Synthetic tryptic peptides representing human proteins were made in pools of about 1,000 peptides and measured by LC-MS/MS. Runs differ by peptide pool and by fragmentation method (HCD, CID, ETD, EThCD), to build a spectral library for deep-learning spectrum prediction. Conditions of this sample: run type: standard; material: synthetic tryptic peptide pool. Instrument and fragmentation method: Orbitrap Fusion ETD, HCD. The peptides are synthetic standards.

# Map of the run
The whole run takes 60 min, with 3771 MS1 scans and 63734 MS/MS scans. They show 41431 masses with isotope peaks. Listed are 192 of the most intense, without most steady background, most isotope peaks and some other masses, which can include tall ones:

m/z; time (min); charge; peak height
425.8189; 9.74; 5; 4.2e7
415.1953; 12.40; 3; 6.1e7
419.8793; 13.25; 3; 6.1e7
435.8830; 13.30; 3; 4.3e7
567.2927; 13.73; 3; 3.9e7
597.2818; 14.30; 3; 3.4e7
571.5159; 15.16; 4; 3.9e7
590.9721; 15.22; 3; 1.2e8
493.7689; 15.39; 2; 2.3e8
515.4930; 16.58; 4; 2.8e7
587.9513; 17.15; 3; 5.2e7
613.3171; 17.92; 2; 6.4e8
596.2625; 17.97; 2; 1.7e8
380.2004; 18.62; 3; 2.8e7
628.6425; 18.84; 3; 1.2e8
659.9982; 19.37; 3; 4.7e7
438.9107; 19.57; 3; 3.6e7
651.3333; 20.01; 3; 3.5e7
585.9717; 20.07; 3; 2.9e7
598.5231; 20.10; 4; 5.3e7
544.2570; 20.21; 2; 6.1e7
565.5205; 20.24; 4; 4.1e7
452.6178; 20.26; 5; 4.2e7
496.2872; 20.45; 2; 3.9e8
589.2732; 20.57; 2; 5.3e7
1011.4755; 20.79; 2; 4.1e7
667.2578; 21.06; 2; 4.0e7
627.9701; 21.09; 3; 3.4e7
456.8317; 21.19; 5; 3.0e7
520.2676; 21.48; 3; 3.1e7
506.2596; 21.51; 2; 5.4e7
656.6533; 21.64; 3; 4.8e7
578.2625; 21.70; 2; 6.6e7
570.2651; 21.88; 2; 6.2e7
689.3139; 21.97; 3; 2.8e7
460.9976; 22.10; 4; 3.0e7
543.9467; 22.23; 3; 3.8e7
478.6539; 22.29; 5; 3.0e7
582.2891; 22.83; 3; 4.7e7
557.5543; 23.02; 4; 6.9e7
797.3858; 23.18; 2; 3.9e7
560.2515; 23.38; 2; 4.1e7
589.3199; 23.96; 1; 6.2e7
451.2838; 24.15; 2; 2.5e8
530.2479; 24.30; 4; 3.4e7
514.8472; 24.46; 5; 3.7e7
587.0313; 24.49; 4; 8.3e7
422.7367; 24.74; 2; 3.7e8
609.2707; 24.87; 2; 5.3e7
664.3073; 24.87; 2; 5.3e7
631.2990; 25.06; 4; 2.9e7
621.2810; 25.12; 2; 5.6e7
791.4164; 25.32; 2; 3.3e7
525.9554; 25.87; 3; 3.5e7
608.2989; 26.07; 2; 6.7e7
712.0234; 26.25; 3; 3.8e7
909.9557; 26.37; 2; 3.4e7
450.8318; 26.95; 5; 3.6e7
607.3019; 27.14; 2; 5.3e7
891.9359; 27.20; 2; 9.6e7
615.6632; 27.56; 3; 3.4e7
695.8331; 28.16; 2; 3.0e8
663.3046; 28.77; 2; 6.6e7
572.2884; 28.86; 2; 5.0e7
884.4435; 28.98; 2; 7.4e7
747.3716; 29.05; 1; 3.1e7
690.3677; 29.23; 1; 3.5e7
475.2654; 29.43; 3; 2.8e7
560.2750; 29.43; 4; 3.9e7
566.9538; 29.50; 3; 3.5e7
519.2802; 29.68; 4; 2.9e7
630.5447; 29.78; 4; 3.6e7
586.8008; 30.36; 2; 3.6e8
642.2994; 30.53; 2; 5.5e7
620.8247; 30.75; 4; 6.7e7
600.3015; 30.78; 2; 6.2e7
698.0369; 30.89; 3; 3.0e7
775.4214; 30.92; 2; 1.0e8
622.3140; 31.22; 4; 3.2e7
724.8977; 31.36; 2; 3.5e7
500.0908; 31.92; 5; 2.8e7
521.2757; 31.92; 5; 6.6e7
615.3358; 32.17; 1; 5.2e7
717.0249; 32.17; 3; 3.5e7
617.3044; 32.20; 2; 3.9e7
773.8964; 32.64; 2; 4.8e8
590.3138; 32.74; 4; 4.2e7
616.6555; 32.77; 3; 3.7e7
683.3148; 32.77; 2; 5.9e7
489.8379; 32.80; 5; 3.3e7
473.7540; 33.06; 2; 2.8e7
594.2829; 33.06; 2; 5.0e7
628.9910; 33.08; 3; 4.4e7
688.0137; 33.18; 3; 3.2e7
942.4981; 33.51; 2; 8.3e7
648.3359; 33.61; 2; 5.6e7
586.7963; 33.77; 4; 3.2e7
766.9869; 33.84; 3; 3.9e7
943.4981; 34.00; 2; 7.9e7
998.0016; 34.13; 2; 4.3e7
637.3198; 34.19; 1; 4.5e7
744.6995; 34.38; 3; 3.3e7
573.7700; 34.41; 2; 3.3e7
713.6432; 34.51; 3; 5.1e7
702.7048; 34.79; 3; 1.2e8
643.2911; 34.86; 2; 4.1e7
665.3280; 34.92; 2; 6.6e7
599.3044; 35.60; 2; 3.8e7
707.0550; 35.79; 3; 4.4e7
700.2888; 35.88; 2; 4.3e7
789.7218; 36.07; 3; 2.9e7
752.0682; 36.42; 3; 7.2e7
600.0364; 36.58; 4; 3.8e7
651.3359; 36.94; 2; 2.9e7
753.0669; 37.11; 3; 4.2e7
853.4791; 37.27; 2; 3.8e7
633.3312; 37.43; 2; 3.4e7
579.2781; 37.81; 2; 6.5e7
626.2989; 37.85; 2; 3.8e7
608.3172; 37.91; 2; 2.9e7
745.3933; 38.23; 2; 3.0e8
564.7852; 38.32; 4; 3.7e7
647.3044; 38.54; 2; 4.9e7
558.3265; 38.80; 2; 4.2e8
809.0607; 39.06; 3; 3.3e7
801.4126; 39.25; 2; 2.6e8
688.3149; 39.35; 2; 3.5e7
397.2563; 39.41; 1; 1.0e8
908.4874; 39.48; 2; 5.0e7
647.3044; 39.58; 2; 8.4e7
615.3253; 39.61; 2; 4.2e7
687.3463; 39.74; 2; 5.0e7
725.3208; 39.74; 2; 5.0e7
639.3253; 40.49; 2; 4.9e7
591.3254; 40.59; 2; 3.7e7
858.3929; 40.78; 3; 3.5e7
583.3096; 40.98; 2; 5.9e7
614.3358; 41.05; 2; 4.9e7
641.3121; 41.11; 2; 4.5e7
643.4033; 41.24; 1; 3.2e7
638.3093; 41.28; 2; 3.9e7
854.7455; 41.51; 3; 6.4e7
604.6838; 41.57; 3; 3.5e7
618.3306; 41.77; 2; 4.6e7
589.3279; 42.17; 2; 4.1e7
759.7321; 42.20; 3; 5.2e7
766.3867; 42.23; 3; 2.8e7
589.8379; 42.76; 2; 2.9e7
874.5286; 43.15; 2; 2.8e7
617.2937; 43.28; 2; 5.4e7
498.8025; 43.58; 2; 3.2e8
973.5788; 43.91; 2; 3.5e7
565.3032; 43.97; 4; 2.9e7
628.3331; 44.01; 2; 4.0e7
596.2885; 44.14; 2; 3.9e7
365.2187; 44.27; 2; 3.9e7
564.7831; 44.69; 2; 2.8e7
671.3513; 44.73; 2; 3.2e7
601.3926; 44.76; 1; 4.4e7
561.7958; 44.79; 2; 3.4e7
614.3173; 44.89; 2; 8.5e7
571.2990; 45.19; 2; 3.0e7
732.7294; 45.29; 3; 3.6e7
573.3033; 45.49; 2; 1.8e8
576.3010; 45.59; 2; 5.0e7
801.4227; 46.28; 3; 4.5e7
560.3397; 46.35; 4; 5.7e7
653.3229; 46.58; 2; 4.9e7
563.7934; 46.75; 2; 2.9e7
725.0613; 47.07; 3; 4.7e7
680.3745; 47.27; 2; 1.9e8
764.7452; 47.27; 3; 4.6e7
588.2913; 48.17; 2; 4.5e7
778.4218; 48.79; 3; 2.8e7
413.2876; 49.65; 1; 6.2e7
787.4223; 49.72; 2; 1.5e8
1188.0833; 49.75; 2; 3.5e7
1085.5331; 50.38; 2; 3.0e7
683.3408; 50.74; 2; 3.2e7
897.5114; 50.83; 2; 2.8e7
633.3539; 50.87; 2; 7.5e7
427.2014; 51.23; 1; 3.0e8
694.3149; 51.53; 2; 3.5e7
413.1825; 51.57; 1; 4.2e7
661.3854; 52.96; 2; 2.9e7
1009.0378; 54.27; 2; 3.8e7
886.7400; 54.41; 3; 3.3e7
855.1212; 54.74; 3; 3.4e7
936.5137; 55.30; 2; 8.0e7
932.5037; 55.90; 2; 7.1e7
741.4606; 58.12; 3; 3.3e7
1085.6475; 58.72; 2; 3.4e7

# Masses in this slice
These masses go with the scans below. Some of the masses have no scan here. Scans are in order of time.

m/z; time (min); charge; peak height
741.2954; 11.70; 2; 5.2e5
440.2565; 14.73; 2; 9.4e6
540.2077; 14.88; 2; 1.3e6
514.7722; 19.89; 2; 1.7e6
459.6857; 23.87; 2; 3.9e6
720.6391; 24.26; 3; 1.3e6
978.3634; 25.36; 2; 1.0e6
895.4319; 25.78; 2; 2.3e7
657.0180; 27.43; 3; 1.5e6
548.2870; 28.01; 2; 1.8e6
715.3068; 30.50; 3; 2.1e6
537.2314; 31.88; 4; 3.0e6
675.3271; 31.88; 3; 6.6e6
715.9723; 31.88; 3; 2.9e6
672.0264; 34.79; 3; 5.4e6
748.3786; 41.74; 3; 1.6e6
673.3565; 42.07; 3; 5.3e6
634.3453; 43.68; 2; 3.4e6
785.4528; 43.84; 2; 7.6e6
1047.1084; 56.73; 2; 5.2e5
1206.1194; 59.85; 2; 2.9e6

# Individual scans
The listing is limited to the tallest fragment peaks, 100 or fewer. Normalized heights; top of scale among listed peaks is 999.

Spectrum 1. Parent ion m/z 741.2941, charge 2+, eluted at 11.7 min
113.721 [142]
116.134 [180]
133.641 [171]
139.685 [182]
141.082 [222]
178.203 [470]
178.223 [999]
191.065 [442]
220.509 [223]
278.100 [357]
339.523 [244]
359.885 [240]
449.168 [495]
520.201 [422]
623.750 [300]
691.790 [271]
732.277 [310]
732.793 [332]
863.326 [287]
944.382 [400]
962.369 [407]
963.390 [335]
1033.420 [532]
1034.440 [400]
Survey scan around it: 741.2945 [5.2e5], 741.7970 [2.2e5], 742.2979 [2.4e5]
Proposed sequence: DSSTM(+15.99)SHTVAGGGSGD
Chance of being right: 90%
Interpreted peaks:
- 191.07: y2+
- 278.10: y3+
- 449.17: y6+
- 520.20: y7+
- 732.28: p-H2O++
- 732.79: p-NH3++
- 863.33: b8+
- 944.38: y11+
- 962.37: b9+
- 1033.42: b10+
- 1034.44: b10+ iso1

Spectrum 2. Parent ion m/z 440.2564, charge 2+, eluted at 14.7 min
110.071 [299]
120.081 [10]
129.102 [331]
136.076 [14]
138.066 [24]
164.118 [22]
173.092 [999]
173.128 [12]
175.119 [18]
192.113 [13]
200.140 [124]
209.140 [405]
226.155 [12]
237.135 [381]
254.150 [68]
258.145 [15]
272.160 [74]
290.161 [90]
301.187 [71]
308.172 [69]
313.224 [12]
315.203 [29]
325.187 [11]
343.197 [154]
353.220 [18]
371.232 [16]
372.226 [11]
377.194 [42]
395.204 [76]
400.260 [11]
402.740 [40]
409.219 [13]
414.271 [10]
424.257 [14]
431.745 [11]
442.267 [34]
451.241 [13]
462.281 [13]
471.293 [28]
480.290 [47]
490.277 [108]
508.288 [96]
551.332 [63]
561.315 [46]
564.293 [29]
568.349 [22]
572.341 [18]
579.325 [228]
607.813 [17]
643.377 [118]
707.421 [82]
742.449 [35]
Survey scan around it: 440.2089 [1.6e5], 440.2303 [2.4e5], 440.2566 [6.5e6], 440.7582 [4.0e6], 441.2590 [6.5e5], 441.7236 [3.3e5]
Proposed sequence: HVASLAKPG
Chance of being right: 99%
Interpreted peaks:
- 110.07: H immonium
- 173.09: y2+
- 200.14: int(AK)
- 209.14: a2+
- 226.16: int(KP)
- 237.14: b2+
- 254.15: int(ASL-H2O)
- 258.15: int(VAS)
- 272.16: int(ASL)
- 301.19: y3+
- 308.17: b3+
- 313.22: int(LAK)
- 343.20: int(ASLA)
- 371.23: int(VASL)
- 372.23: y4+
- 377.19: b4-H2O+
- 395.20: b4+
- 400.26: int(SLAK)
- 402.74: b8++
- 431.75: p-NH3++
- 480.29: a5+
- 490.28: b5-H2O+
- 508.29: b5+
- 551.33: a6+
- 561.32: b6-H2O+
- 572.34: y6+
- 579.33: b6+
- 643.38: y7+
- 707.42: b7+
- 742.45: y8+

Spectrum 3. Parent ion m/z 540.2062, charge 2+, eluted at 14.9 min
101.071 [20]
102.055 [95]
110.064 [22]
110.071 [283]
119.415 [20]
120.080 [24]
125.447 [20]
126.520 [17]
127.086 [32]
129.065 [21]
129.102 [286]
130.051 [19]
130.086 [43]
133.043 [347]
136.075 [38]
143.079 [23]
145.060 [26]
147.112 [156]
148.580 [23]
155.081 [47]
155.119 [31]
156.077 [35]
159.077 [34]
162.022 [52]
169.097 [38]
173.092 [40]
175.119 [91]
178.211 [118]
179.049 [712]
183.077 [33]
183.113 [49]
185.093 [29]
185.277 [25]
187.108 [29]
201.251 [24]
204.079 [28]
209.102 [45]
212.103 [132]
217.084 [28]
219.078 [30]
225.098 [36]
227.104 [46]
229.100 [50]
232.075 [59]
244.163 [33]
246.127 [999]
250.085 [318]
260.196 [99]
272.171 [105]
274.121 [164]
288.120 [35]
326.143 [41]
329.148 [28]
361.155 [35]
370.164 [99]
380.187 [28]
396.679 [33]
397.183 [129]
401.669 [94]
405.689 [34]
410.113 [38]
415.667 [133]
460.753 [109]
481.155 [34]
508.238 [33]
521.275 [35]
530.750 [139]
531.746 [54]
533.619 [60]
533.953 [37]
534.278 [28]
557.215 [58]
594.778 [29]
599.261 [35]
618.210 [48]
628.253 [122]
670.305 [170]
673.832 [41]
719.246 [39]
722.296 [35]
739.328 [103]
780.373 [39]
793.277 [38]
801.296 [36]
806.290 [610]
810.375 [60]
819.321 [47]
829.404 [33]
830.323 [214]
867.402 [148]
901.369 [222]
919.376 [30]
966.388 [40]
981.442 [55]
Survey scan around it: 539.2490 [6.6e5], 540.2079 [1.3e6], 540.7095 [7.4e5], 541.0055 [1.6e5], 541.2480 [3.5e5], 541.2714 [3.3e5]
Proposed sequence: C(+57.02)LSTHAC(+57.02)AC(+57.02)
Chance of being right: 99%
Interpreted peaks:
- 110.07: H immonium
- 133.04: a1+
- 179.05: y1+
- 209.10: int(HA)
- 232.08: y2-H2O+
- 246.13: a2+
- 250.09: y2+
- 274.12: b2+
- 326.14: int(STH)
- 361.16: b3+
- 397.18: int(STHA)
- 410.11: y3+
- 415.67: b7++
- 481.16: y4+
- 599.26: b5+
- 618.21: y5+
- 670.31: b6+
- 719.25: y6+
- 806.29: y7+
- 830.32: b7+
- 901.37: b8+
- 919.38: y8+

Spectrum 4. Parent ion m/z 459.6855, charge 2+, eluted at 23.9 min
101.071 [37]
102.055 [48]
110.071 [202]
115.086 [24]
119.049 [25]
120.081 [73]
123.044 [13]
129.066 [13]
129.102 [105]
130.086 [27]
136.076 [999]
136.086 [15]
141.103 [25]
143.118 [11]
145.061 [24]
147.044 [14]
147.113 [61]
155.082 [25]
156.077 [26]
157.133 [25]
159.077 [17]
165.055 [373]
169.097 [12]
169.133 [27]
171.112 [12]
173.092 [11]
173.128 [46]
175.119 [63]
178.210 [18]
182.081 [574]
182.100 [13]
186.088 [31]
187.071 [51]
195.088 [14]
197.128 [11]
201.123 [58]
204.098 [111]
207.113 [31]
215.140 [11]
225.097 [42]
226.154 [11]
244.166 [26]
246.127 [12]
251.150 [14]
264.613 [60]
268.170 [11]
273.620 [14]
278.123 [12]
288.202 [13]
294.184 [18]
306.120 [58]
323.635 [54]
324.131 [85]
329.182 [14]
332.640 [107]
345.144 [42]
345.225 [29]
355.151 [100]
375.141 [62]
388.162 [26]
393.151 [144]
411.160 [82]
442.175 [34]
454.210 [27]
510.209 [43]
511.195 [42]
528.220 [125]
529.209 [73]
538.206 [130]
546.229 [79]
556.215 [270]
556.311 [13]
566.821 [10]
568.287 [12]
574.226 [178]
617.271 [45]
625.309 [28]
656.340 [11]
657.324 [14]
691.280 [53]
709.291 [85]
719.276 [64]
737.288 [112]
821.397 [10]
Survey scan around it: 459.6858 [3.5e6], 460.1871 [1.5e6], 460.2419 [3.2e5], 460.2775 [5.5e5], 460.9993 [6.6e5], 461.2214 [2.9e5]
Proposed sequence: EGHSYYY
Chance of being right: 99%
Interpreted peaks:
- 102.06: a1+
- 110.07: H immonium
- 136.08: Y immonium
- 159.08: a2+
- 182.08: y1+
- 187.07: b2+
- 195.09: int(GH)
- 225.10: int(HS)
- 306.12: b3-H2O+
- 324.13: b3+
- 345.14: y2+
- 388.16: int(HSY)
- 393.15: b4-H2O+
- 411.16: b4+
- 546.23: a5+
- 556.22: b5-H2O+
- 574.23: b5+
- 709.29: a6+
- 719.28: b6-H2O+
- 737.29: b6+

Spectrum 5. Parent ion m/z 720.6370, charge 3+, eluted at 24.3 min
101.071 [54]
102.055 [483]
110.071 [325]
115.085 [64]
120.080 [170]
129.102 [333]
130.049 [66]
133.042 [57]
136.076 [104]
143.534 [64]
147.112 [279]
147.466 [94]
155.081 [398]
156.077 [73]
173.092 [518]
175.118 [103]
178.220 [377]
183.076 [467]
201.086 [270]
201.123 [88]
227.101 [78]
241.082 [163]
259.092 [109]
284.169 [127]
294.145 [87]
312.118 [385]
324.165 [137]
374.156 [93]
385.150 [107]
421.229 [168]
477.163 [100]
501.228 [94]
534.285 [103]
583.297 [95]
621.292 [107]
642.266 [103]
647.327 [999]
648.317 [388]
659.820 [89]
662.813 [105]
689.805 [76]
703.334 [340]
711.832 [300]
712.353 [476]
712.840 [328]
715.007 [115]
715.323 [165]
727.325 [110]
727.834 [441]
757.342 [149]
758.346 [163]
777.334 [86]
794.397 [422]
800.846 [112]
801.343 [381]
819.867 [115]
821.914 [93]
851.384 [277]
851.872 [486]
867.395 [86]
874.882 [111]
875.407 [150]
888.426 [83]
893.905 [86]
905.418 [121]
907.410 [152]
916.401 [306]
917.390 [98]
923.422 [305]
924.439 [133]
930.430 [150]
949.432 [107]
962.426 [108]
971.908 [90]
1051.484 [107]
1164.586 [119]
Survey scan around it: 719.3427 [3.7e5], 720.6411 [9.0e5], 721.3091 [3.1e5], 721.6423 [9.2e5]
Proposed sequence: EAEETM(+15.99)EC(+57.02)LQEFPEHHK
Chance of being right: 99%
Interpreted peaks:
- 101.07: Q immonium
- 102.06: a1+
- 110.07: H immonium
- 120.08: F immonium
- 129.10: y1-H2O+
- 133.04: C(cam) immonium
- 147.11: y1+
- 173.09: a2+
- 183.08: b2-H2O+
- 201.09: b2+
- 227.10: int(PE)
- 241.08: int(EE-H2O)
- 259.09: int(EE)
- 284.17: y2+
- 312.12: b3-H2O+
- 324.17: y5++
- 421.23: y3+
- 647.33: y5+
- 662.81: y10++
- 727.33: y11++
- 794.40: y6+
- 800.85: y12++
- 851.38: y13++
- 851.87: y13++ iso1
- 905.42: y7-H2O+
- 923.42: y7+
- 924.44: y7+ iso1
- 971.91: y15-NH3++
- 1051.48: y8+
- 1164.59: y9+

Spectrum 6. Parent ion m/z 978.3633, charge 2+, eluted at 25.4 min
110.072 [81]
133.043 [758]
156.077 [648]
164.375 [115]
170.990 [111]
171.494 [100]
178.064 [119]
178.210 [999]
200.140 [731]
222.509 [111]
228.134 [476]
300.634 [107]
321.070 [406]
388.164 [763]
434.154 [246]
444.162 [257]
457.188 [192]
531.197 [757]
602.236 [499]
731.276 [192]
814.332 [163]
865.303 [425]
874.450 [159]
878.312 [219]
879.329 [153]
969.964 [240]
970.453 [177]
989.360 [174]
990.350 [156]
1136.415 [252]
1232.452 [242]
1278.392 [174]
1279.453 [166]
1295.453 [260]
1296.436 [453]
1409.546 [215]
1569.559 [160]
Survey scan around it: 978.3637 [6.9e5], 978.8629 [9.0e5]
Proposed sequence: NLC(+57.02)C(+57.02)LC(+57.02)EQM(+15.99)EASC(+57.02)QH
Chance of being right: 99%
Interpreted peaks:
- 110.07: H immonium
- 133.04: C(cam) immonium
- 156.08: y1+
- 200.14: a2+
- 228.13: b2+
- 321.07: int(C(+57.02)C(+57.02))
- 388.16: b3+
- 434.15: int(LC(+57.02)C(+57.02))
- 444.16: y3+
- 531.20: y4+
- 602.24: y5+
- 731.28: y6+
- 878.31: y7+
- 879.33: y7+ iso1
- 1295.45: y10+

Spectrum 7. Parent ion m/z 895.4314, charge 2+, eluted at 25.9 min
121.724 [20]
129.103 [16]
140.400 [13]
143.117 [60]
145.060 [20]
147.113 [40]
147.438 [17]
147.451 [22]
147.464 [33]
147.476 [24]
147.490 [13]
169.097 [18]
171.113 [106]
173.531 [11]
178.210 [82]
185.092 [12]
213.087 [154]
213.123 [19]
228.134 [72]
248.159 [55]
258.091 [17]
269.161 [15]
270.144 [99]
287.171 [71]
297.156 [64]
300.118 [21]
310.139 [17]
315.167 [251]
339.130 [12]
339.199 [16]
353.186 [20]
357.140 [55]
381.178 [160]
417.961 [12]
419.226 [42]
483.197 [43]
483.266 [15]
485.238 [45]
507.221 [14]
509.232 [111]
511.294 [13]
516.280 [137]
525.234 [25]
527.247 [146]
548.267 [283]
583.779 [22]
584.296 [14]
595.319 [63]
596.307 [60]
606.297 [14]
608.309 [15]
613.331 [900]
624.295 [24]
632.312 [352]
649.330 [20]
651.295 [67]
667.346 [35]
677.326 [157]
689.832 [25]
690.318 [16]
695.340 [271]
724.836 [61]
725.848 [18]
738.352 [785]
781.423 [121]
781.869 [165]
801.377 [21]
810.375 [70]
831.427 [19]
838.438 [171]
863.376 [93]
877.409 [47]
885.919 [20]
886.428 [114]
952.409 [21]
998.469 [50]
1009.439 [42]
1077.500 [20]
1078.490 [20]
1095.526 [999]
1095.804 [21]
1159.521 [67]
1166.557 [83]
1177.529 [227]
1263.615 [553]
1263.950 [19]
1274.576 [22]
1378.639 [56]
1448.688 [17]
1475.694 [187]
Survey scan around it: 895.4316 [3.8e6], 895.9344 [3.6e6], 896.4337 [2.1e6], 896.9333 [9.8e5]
Proposed sequence: GLGSPDPAPC(+57.02)GPAPPGNTK
Chance of being right: 99%
Interpreted peaks:
- 129.10: y1-H2O+
- 143.12: a2+
- 145.06: int(GS)
- 147.11: y1+
- 169.10: int(PA)
- 171.11: b2+
- 185.09: int(SP)
- 213.09: int(PD)
- 228.13: b3+
- 248.16: y2+
- 258.09: int(PC(+57.02))
- 287.17: a4+
- 297.16: b4-H2O+
- 300.12: int(SPD)
- 310.14: int(PDP)
- 315.17: b4+
- 357.14: int(GSPD)
- 381.18: int(PDPA)
- 419.23: y4+
- 483.20: int(PAPC(+57.02)G)
- 509.23: b6-H2O+
- 516.28: y5+
- 527.25: b6+
- 548.27: y11++
- 583.78: y12++
- 595.32: y6-H2O+
- 596.31: y6-NH3+
- 606.30: b7-H2O+
- 613.33: y6+
- 624.30: b7+
- 632.31: y13++
- 667.35: y7-NH3+
- 677.33: b8-H2O+
- 689.83: y14++
- 695.34: b8+
- 738.35: y15++
- 781.42: y8+
- 781.87: y16++
- 801.38: y17-H2O++
- 810.38: y17++
- 838.44: y9+
- 886.43: p-H2O++
- 952.41: b10+
- 998.47: y10+
- 1009.44: b11+
- 1077.50: y11-H2O+
- 1078.49: y11-NH3+
- 1095.53: y11+
- 1159.52: b13-H2O+
- 1166.56: y12+
- 1177.53: b13+
- 1263.62: y13+
- 1274.58: b14+
- 1378.64: y14+
- 1475.69: y15+

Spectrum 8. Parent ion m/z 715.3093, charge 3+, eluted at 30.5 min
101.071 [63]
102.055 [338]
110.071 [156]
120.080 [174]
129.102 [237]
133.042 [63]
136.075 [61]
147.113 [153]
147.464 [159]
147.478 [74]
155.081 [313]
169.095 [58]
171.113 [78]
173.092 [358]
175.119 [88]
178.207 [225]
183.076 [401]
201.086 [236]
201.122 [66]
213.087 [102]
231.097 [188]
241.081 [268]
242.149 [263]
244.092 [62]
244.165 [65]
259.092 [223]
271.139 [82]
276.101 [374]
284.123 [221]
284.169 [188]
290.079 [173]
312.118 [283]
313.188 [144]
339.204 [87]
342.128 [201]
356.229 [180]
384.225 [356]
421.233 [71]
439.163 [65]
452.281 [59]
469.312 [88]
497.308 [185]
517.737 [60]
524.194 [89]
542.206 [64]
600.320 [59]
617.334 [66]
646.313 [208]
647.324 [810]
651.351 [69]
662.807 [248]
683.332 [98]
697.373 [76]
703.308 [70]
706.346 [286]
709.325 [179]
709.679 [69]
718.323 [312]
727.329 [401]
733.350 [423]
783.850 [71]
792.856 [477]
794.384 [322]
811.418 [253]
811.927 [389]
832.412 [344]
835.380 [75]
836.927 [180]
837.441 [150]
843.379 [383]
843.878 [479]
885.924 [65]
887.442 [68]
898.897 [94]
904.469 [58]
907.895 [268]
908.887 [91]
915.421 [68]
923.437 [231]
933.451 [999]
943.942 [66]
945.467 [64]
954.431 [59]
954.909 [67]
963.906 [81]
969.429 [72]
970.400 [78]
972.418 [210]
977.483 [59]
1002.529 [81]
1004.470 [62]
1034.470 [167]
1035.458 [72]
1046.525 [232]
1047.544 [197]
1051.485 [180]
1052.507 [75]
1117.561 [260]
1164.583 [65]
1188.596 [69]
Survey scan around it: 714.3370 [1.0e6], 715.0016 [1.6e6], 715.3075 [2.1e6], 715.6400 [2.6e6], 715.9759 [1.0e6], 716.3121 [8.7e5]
Compared with scan 5, this peptide measures about 15.98 Da lighter. Shared peaks include scan 5's y3+, y5+, y6+, y7+, y8+, y9+, y10++ and y11++. Shifted by that mass, divided by the ion's charge: scan 5's y12++ to 792.86, y13++ to 843.38.
Proposed sequence: EAEETMEC(+57.02)LQEFPEHHK
Chance of being right: 99%
Interpreted peaks:
- 101.07: Q immonium
- 102.06: a1+
- 110.07: H immonium
- 120.08: F immonium
- 129.10: y1-H2O+
- 133.04: C(cam) immonium
- 147.11: y1+
- 173.09: a2+
- 183.08: b2-H2O+
- 201.09: b2+
- 284.17: y2+
- 312.12: b3-H2O+
- 421.23: y3+
- 517.74: y8-NH3++
- 542.21: b5-H2O+
- 647.32: y5+
- 662.81: y10++
- 718.32: y11-H2O++
- 727.33: y11++
- 783.85: y12-H2O++
- 792.86: y12++
- 794.38: y6+
- 843.38: y13++
- 843.88: y13++ iso1
- 898.90: y14-H2O++
- 907.90: y14++
- 923.44: y7+
- 963.91: y15-NH3++
- 972.42: y15++
- 1034.47: y8-NH3+
- 1035.46: y8-NH3+ iso1
- 1051.49: y8+
- 1164.58: y9+

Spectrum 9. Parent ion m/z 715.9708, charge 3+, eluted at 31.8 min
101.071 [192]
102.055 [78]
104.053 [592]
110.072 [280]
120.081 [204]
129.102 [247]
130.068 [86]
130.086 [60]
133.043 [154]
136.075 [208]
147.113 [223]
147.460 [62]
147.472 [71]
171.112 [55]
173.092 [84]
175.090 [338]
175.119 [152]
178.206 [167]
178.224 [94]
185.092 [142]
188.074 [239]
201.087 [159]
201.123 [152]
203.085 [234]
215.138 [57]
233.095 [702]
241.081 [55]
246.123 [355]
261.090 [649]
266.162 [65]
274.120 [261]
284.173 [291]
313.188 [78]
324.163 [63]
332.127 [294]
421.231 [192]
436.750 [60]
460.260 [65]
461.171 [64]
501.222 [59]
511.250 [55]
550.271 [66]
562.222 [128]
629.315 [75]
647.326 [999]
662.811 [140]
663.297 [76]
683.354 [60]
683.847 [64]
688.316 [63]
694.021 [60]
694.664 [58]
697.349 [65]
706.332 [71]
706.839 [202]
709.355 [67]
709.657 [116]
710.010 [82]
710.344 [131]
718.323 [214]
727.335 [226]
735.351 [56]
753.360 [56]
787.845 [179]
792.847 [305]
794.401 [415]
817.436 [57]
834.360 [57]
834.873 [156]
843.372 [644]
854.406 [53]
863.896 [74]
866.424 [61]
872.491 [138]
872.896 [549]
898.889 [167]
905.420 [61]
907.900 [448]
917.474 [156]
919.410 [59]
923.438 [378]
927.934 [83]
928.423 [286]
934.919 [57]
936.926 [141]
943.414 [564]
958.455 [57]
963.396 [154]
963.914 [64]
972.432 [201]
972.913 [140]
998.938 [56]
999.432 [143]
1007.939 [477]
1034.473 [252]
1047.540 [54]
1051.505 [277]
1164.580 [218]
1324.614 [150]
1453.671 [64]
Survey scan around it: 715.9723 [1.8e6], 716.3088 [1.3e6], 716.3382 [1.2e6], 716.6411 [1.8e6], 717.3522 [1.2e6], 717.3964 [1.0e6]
Proposed sequence: EAEETMEC(+57.02)LQEFPEHHK as its M+2 isotope
Chance of being right: 90%
Interpreted peaks:
- 101.07: Q immonium
- 102.06: a1+
- 104.05: M immonium
- 110.07: H immonium
- 120.08: F immonium
- 129.10: y1-H2O+
- 130.09: y1-NH3+
- 133.04: C(cam) immonium
- 147.11: y1+
- 173.09: a2+
- 201.09: b2+
- 233.10: int(TM)
- 246.12: int(C(+57.02)L-CO)
- 261.09: int(ME)
- 266.16: y2-H2O+
- 274.12: int(C(+57.02)L)
- 284.17: y2+
- 324.16: y5++
- 421.23: y3+
- 501.22: int(PEHH)
- 550.27: y4+
- 629.32: y5-H2O+
- 647.33: y5+
- 662.81: y10++
- 718.32: y11-H2O++
- 727.34: y11++
- 792.85: y12++
- 794.40: y6+
- 834.36: y13-H2O++
- 834.87: y13-NH3++
- 843.37: y13++
- 898.89: y14-H2O++
- 905.42: y7-H2O+
- 907.90: y14++
- 923.44: y7+
- 963.40: y15-H2O++
- 963.91: y15-NH3++
- 972.43: y15++
- 998.94: y16-H2O++
- 999.43: b16++
- 1007.94: y16++
- 1034.47: y8-NH3+
- 1051.51: y8+
- 1164.58: y9+
- 1324.61: y10+
- 1453.67: y11+

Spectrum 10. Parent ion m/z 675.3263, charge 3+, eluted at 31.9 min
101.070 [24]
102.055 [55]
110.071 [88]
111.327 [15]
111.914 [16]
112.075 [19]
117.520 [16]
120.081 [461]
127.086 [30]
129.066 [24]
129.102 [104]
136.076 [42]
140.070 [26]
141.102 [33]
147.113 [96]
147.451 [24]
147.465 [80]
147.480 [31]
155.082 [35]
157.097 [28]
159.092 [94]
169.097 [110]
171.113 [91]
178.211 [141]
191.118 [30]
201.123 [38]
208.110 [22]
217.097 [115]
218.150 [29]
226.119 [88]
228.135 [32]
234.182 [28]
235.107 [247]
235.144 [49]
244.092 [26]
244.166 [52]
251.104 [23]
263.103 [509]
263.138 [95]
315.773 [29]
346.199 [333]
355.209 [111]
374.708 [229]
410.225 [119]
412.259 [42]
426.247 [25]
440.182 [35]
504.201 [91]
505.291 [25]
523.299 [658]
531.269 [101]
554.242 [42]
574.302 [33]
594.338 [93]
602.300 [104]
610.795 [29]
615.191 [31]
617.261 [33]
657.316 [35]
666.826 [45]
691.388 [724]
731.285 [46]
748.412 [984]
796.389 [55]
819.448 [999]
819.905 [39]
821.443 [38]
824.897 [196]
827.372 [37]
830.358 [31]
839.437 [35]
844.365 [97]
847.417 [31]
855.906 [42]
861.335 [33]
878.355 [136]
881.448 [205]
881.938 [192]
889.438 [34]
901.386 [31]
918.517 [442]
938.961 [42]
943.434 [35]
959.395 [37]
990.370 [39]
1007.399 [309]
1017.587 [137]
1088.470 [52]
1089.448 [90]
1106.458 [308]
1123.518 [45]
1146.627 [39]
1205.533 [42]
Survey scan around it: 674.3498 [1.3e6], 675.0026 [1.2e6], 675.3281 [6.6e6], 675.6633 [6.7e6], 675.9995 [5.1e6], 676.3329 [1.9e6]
Proposed sequence: FDLGSDNEEVVAGPAPAHAK
Chance of being right: 90%
Interpreted peaks:
- 101.07: int(AG-CO)
- 102.06: E immonium
- 110.07: H immonium
- 120.08: F immonium
- 127.09: int(GP-CO)
- 129.07: int(AG)
- 129.10: y1-H2O+
- 141.10: int(PA-CO)
- 147.11: y1+
- 155.08: int(GP)
- 169.10: int(PA)
- 171.11: int(LG)
- 201.12: y2-NH3+
- 218.15: y2+
- 226.12: int(AGP)
- 228.14: int(VAG)
- 235.11: a2+
- 244.09: int(NE)
- 263.10: b2+
- 346.20: y7++
- 355.21: y3+
- 374.71: y8++
- 410.23: y9++
- 426.25: y4+
- 523.30: y5+
- 594.34: y6+
- 617.26: b6-H2O+
- 691.39: y7+
- 748.41: y8+
- 796.39: y16++
- 819.45: y9+
- 824.90: y17++
- 861.34: b8-NH3+
- 878.36: b8+
- 881.45: y18++
- 881.94: y18++ iso1
- 918.52: y10+
- 938.96: y19++
- 990.37: b9-NH3+
- 1007.40: b9+
- 1017.59: y11+
- 1089.45: b10-NH3+
- 1106.46: b10+
- 1146.63: y12+
- 1205.53: b11+

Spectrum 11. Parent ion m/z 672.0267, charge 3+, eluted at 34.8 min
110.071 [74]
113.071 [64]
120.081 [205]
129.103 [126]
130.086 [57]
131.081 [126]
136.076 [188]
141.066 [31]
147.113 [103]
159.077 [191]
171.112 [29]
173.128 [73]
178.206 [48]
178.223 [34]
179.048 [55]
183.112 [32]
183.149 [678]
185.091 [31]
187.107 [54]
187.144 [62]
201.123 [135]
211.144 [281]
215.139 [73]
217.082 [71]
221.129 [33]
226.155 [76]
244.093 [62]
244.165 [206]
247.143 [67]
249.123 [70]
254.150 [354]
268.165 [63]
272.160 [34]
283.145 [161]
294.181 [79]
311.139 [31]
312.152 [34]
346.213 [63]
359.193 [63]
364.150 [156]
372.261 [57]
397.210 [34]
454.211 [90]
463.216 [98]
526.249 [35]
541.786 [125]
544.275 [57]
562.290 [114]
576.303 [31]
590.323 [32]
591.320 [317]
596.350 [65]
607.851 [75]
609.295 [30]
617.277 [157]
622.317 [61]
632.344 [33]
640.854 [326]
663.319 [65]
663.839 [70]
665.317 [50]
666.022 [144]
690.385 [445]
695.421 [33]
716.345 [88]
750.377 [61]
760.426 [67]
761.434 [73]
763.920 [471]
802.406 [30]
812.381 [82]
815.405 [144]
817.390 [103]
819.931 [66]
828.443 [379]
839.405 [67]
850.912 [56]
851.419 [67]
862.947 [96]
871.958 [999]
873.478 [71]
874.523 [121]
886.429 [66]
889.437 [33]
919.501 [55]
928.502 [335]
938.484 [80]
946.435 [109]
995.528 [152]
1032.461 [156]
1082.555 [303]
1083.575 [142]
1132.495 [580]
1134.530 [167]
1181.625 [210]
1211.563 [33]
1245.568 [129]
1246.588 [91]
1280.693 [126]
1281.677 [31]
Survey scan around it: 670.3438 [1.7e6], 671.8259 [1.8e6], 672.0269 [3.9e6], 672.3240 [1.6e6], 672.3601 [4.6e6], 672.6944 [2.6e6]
Proposed sequence: GTLSEFVVVSGNEVSHKPK
Chance of being right: 99%
Interpreted peaks:
- 110.07: H immonium
- 120.08: F immonium
- 129.10: y1-H2O+
- 130.09: y1-NH3+
- 131.08: a2+
- 141.07: b2-H2O+
- 147.11: y1+
- 159.08: b2+
- 173.13: int(LS-CO)
- 183.11: int(LS-H2O)
- 187.11: int(VS)
- 187.14: int(TL-CO)
- 201.12: int(LS)
- 215.14: int(TL)
- 217.08: int(SE)
- 226.16: y2-H2O+
- 244.09: int(NE)
- 244.17: y2+
- 247.14: int(FV)
- 254.15: b3-H2O+
- 272.16: b3+
- 346.21: int(FVV)
- 359.19: b4+
- 364.15: int(SEF)
- 372.26: y3+
- 463.22: int(SEFV)
- 541.79: y10++
- 591.32: y11++
- 596.35: y5+
- 632.34: y12-NH3++
- 640.85: y12++
- 666.02: p-H2O+++
- 690.39: y13++
- 695.42: y6+
- 763.92: y14++
- 819.93: y15-NH3++
- 828.44: y15++
- 862.95: y16-H2O++
- 871.96: y16++
- 919.50: y17-H2O++
- 928.50: y17++
- 995.53: y9+
- 1082.56: y10+
- 1083.58: y10+ iso1
- 1181.63: y11+
- 1280.69: y12+
- 1281.68: y12+ iso1

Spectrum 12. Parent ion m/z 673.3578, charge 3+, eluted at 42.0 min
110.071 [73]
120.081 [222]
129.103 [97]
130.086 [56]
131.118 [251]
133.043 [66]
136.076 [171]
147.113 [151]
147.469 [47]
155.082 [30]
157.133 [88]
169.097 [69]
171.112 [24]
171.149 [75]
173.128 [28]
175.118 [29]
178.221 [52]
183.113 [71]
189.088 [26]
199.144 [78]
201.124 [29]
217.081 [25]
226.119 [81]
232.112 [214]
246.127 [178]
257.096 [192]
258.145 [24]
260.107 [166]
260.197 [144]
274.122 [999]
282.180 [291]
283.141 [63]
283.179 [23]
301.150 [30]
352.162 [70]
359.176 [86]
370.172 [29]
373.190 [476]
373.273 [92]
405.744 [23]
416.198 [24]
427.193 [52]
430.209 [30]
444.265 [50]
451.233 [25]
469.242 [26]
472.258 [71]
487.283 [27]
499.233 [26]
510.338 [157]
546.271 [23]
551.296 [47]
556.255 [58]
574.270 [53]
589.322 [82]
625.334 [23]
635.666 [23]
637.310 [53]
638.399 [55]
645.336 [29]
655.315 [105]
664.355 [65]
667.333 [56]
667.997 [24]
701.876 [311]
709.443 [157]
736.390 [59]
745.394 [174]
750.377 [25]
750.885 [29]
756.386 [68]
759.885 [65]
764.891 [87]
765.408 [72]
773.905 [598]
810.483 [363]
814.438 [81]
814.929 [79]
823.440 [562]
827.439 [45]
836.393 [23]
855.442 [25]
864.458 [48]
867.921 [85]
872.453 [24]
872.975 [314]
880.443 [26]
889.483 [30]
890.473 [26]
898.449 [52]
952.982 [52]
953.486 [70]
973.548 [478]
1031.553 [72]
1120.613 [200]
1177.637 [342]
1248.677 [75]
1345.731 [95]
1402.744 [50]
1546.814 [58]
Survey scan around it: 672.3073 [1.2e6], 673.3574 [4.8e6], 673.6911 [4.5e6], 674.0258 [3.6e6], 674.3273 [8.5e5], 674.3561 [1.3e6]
Proposed sequence: IC(+57.02)VVGSGPAGFYTAQHLLK
Chance of being right: 99%
Interpreted peaks:
- 110.07: H immonium
- 120.08: F immonium
- 129.10: y1-H2O+
- 130.09: y1-NH3+
- 133.04: C(cam) immonium
- 136.08: Y immonium
- 147.11: y1+
- 155.08: int(GP)
- 169.10: int(PA)
- 171.15: int(VV-CO)
- 199.14: int(VV)
- 226.12: int(GPA)
- 232.11: int(C(+57.02)V-CO)
- 246.13: a2+
- 260.11: int(C(+57.02)V)
- 260.20: y2+
- 274.12: b2+
- 283.14: int(GPAG)
- 301.15: int(TAQ)
- 359.18: int(C(+57.02)VV)
- 373.19: b3+
- 405.74: y7++
- 416.20: int(C(+57.02)VVG)
- 444.27: a4+
- 472.26: b4+
- 487.28: y8++
- 510.34: y4+
- 589.32: y10++
- 635.67: y18+++
- 638.40: y5+
- 655.32: b7-H2O+
- 664.36: y12-H2O++
- 701.88: y13++
- 709.44: y6+
- 736.39: y14-H2O++
- 745.39: y14++
- 764.89: y15-H2O++
- 773.91: y15++
- 810.48: y7+
- 814.44: y16-H2O++
- 814.93: y16-NH3++
- 823.44: y16++
- 864.46: y17-NH3++
- 872.98: y17++
- 880.44: b10-H2O+
- 898.45: b10+
- 952.98: y18++
- 953.49: y18++ iso1
- 973.55: y8+
- 1120.61: y9+
- 1177.64: y10+
- 1248.68: y11+
- 1345.73: y12+
- 1402.74: y13+
- 1546.81: y15+

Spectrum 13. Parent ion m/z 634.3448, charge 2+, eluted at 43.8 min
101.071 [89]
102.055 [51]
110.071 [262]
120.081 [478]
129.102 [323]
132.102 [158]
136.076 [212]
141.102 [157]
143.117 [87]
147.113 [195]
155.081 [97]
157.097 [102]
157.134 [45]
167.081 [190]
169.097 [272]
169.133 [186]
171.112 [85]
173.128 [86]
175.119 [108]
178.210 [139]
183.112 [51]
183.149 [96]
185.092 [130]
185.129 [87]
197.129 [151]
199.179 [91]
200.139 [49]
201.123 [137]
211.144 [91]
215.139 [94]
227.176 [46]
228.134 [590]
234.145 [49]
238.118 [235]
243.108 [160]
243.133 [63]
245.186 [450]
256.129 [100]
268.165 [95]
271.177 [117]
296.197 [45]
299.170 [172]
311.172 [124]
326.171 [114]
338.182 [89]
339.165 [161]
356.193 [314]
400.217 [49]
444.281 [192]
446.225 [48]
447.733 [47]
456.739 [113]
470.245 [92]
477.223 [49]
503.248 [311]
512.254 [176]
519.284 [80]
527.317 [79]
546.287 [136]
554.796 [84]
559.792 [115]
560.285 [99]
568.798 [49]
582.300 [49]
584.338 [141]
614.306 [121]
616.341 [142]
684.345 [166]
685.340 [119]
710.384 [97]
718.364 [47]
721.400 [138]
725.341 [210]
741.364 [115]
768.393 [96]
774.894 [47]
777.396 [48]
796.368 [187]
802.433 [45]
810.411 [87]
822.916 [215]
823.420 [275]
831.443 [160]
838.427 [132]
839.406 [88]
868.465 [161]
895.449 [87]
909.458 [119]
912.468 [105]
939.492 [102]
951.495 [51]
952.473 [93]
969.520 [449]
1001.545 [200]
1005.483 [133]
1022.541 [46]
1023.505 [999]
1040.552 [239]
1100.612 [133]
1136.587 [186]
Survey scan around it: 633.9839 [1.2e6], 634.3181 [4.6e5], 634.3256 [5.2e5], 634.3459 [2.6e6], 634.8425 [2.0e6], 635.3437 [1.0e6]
Proposed sequence: GGLATFHGPGQLL
Chance of being right: 99%
Interpreted peaks:
- 101.07: Q immonium
- 110.07: H immonium
- 120.08: F immonium
- 132.10: y1+
- 143.12: int(GL-CO)
- 155.08: int(GP)
- 157.13: int(LA-CO)
- 171.11: int(GL)
- 185.13: int(LA)
- 200.14: a3+
- 227.18: y2-H2O+
- 228.13: b3+
- 245.19: y2+
- 271.18: a4+
- 299.17: b4+
- 400.22: b5+
- 503.25: b11-H2O++
- 512.25: b11++
- 527.32: y5+
- 559.79: b12-H2O++
- 560.29: b12-NH3++
- 568.80: b12++
- 584.34: y6+
- 684.35: b7+
- 685.34: b7+ iso1
- 721.40: y7+
- 741.36: b8+
- 838.43: b9+
- 868.47: y8+
- 895.45: b10+
- 951.50: y9-H2O+
- 952.47: y9-NH3+
- 969.52: y9+
- 1005.48: b11-H2O+
- 1022.54: y10-H2O+
- 1023.51: b11+
- 1040.55: y10+
- 1136.59: b12+

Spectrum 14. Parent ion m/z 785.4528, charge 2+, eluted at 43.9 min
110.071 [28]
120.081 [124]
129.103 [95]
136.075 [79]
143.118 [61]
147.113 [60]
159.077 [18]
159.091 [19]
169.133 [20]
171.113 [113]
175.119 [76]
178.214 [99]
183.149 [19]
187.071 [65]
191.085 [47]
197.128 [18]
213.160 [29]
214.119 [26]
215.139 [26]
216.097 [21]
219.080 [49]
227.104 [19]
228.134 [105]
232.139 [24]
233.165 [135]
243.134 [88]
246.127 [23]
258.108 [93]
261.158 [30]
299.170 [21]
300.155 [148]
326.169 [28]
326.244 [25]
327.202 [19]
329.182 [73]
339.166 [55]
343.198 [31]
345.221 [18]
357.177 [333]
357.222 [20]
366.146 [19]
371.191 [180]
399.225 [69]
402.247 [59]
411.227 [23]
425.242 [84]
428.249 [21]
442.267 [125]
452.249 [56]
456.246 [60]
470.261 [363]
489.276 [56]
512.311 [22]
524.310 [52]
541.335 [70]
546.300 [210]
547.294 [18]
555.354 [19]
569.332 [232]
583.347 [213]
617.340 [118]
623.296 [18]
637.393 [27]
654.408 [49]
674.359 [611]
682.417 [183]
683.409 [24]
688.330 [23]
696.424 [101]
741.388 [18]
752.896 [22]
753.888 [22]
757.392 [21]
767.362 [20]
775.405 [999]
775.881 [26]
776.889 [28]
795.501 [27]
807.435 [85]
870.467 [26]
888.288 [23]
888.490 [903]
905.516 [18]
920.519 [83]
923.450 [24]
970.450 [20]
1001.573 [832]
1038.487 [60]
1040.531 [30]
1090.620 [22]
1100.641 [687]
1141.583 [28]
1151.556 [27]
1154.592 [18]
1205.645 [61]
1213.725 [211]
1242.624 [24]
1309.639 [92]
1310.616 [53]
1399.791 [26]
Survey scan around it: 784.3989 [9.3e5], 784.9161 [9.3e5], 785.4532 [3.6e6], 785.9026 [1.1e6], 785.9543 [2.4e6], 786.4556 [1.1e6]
Proposed sequence: VAGEIVLITGAGSGLGR
Chance of being right: 99%
Interpreted peaks:
- 143.12: a2+
- 159.08: int(TG)
- 171.11: b2+
- 175.12: y1+
- 187.07: int(GE)
- 197.13: int(IT-H2O)
- 213.16: int(IV)
- 215.14: int(IT)
- 216.10: int(AGS)
- 228.13: b3+
- 232.14: y2+
- 243.13: int(EI)
- 258.11: int(AGE)
- 300.16: int(GEI)
- 326.24: int(IVL)
- 329.18: a4+
- 339.17: b4-H2O+
- 343.20: int(ITGA)
- 345.22: y3+
- 357.18: b4+
- 371.19: int(AGEI)
- 399.23: int(GEIV)
- 402.25: y4+
- 442.27: a5+
- 452.25: b5-H2O+
- 470.26: b5+
- 489.28: y5+
- 541.34: a6+
- 546.30: y6+
- 547.29: y6+ iso1
- 569.33: b6+
- 617.34: y7+
- 674.36: y8+
- 682.42: b7+
- 683.41: b7+ iso1
- 757.39: y9-H2O+
- 775.41: y9+
- 795.50: b8+
- 888.49: y10+
- 1001.57: y11+
- 1100.64: y12+
- 1213.73: y13+
- 1399.79: y15+

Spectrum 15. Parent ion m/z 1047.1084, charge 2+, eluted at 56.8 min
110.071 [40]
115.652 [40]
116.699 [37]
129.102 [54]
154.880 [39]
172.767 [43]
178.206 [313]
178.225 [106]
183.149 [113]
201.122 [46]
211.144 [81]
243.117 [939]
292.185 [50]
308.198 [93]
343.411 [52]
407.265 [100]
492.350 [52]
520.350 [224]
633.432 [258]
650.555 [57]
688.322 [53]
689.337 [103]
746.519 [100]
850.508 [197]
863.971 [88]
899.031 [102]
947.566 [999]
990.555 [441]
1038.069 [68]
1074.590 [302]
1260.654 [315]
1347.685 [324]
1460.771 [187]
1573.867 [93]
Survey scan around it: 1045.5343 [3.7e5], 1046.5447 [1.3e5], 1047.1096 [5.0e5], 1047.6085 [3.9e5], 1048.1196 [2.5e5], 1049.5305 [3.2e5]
Proposed sequence: unknown

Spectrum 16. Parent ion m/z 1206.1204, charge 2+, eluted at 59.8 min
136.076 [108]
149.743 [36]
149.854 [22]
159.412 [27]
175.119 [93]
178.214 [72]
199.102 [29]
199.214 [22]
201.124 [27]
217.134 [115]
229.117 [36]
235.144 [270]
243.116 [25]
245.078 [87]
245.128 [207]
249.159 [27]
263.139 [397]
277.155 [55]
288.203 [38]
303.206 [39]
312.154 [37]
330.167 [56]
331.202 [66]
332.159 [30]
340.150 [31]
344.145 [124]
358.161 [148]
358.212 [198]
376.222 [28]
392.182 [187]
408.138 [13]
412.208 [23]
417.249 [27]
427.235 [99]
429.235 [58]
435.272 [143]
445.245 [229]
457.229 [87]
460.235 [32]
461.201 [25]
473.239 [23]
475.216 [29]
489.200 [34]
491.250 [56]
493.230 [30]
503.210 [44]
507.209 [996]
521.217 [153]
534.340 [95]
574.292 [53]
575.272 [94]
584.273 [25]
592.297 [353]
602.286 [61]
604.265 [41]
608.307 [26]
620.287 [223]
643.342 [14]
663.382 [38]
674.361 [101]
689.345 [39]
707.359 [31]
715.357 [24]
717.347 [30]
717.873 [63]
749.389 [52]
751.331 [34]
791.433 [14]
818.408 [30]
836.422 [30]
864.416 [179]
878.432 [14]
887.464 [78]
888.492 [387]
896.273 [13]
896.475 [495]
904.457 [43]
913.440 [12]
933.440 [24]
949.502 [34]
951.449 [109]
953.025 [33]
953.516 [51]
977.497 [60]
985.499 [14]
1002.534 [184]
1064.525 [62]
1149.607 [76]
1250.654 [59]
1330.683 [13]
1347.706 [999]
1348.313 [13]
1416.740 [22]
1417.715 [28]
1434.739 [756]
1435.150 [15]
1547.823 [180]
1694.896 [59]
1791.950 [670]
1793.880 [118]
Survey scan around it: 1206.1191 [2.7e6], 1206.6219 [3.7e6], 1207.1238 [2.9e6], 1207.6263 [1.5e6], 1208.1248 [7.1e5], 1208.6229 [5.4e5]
Proposed sequence: YVEDIPFLSPTFNPQEVFIR
Chance of being right: 99%
Interpreted peaks:
- 136.08: Y immonium
- 175.12: y1+
- 201.12: int(LS)
- 229.12: int(VE)
- 235.14: a2+
- 245.08: int(ED)
- 245.13: b2-H2O+
- 263.14: b2+
- 288.20: y2+
- 340.15: int(EDI-H2O)
- 344.15: int(VED)
- 358.16: int(EDI)
- 358.21: int(IPF)
- 392.18: b3+
- 435.27: y3+
- 445.25: int(PFLS)
- 457.23: int(VEDI)
- 473.24: int(DIPF)
- 489.20: b4-H2O+
- 507.21: b4+
- 534.34: y4+
- 592.30: a5+
- 602.29: b5-H2O+
- 620.29: b5+
- 643.34: int(PFLSPT)
- 663.38: y5+
- 674.36: y11++
- 689.35: a6+
- 717.35: b6+
- 717.87: y12++
- 791.43: y6+
- 836.42: a7+
- 864.42: b7+
- 887.46: y15-H2O++
- 888.49: y7+
- 896.48: y15++
- 949.50: a8+
- 953.03: y16++
- 953.52: y16++ iso1
- 977.50: b8+
- 1002.53: y8+
- 1064.53: b9+
- 1149.61: y9+
- 1250.65: y10+
- 1330.68: y11-NH3+
- 1347.71: y11+
- 1416.74: y12-H2O+
- 1417.72: y12-NH3+
- 1434.74: y12+
- 1547.82: y13+
- 1694.90: y14+
- 1791.95: y15+

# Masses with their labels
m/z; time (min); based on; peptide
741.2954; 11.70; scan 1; DSSTM(+15.99)SHTVAGGGSGD
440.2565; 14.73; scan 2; HVASLAKPG
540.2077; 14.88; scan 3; C(+57.02)LSTHAC(+57.02)AC(+57.02)
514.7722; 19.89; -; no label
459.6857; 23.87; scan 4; EGHSYYY
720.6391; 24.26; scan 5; EAEETM(+15.99)EC(+57.02)LQEFPEHHK
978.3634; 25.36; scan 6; NLC(+57.02)C(+57.02)LC(+57.02)EQM(+15.99)EASC(+57.02)QH
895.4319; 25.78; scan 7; GLGSPDPAPC(+57.02)GPAPPGNTK
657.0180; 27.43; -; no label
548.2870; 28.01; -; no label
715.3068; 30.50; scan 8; EAEETMEC(+57.02)LQEFPEHHK
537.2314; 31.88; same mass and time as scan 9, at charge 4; EAEETMEC(+57.02)LQEFPEHHK as its M+2 isotope
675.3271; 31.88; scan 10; FDLGSDNEEVVAGPAPAHAK
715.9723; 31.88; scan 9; EAEETMEC(+57.02)LQEFPEHHK as its M+2 isotope
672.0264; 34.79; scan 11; GTLSEFVVVSGNEVSHKPK
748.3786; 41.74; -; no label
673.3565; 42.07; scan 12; IC(+57.02)VVGSGPAGFYTAQHLLK
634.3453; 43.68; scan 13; GGLATFHGPGQLL
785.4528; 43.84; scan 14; VAGEIVLITGAGSGLGR
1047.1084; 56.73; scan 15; no label
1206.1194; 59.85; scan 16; YVEDIPFLSPTFNPQEVFIR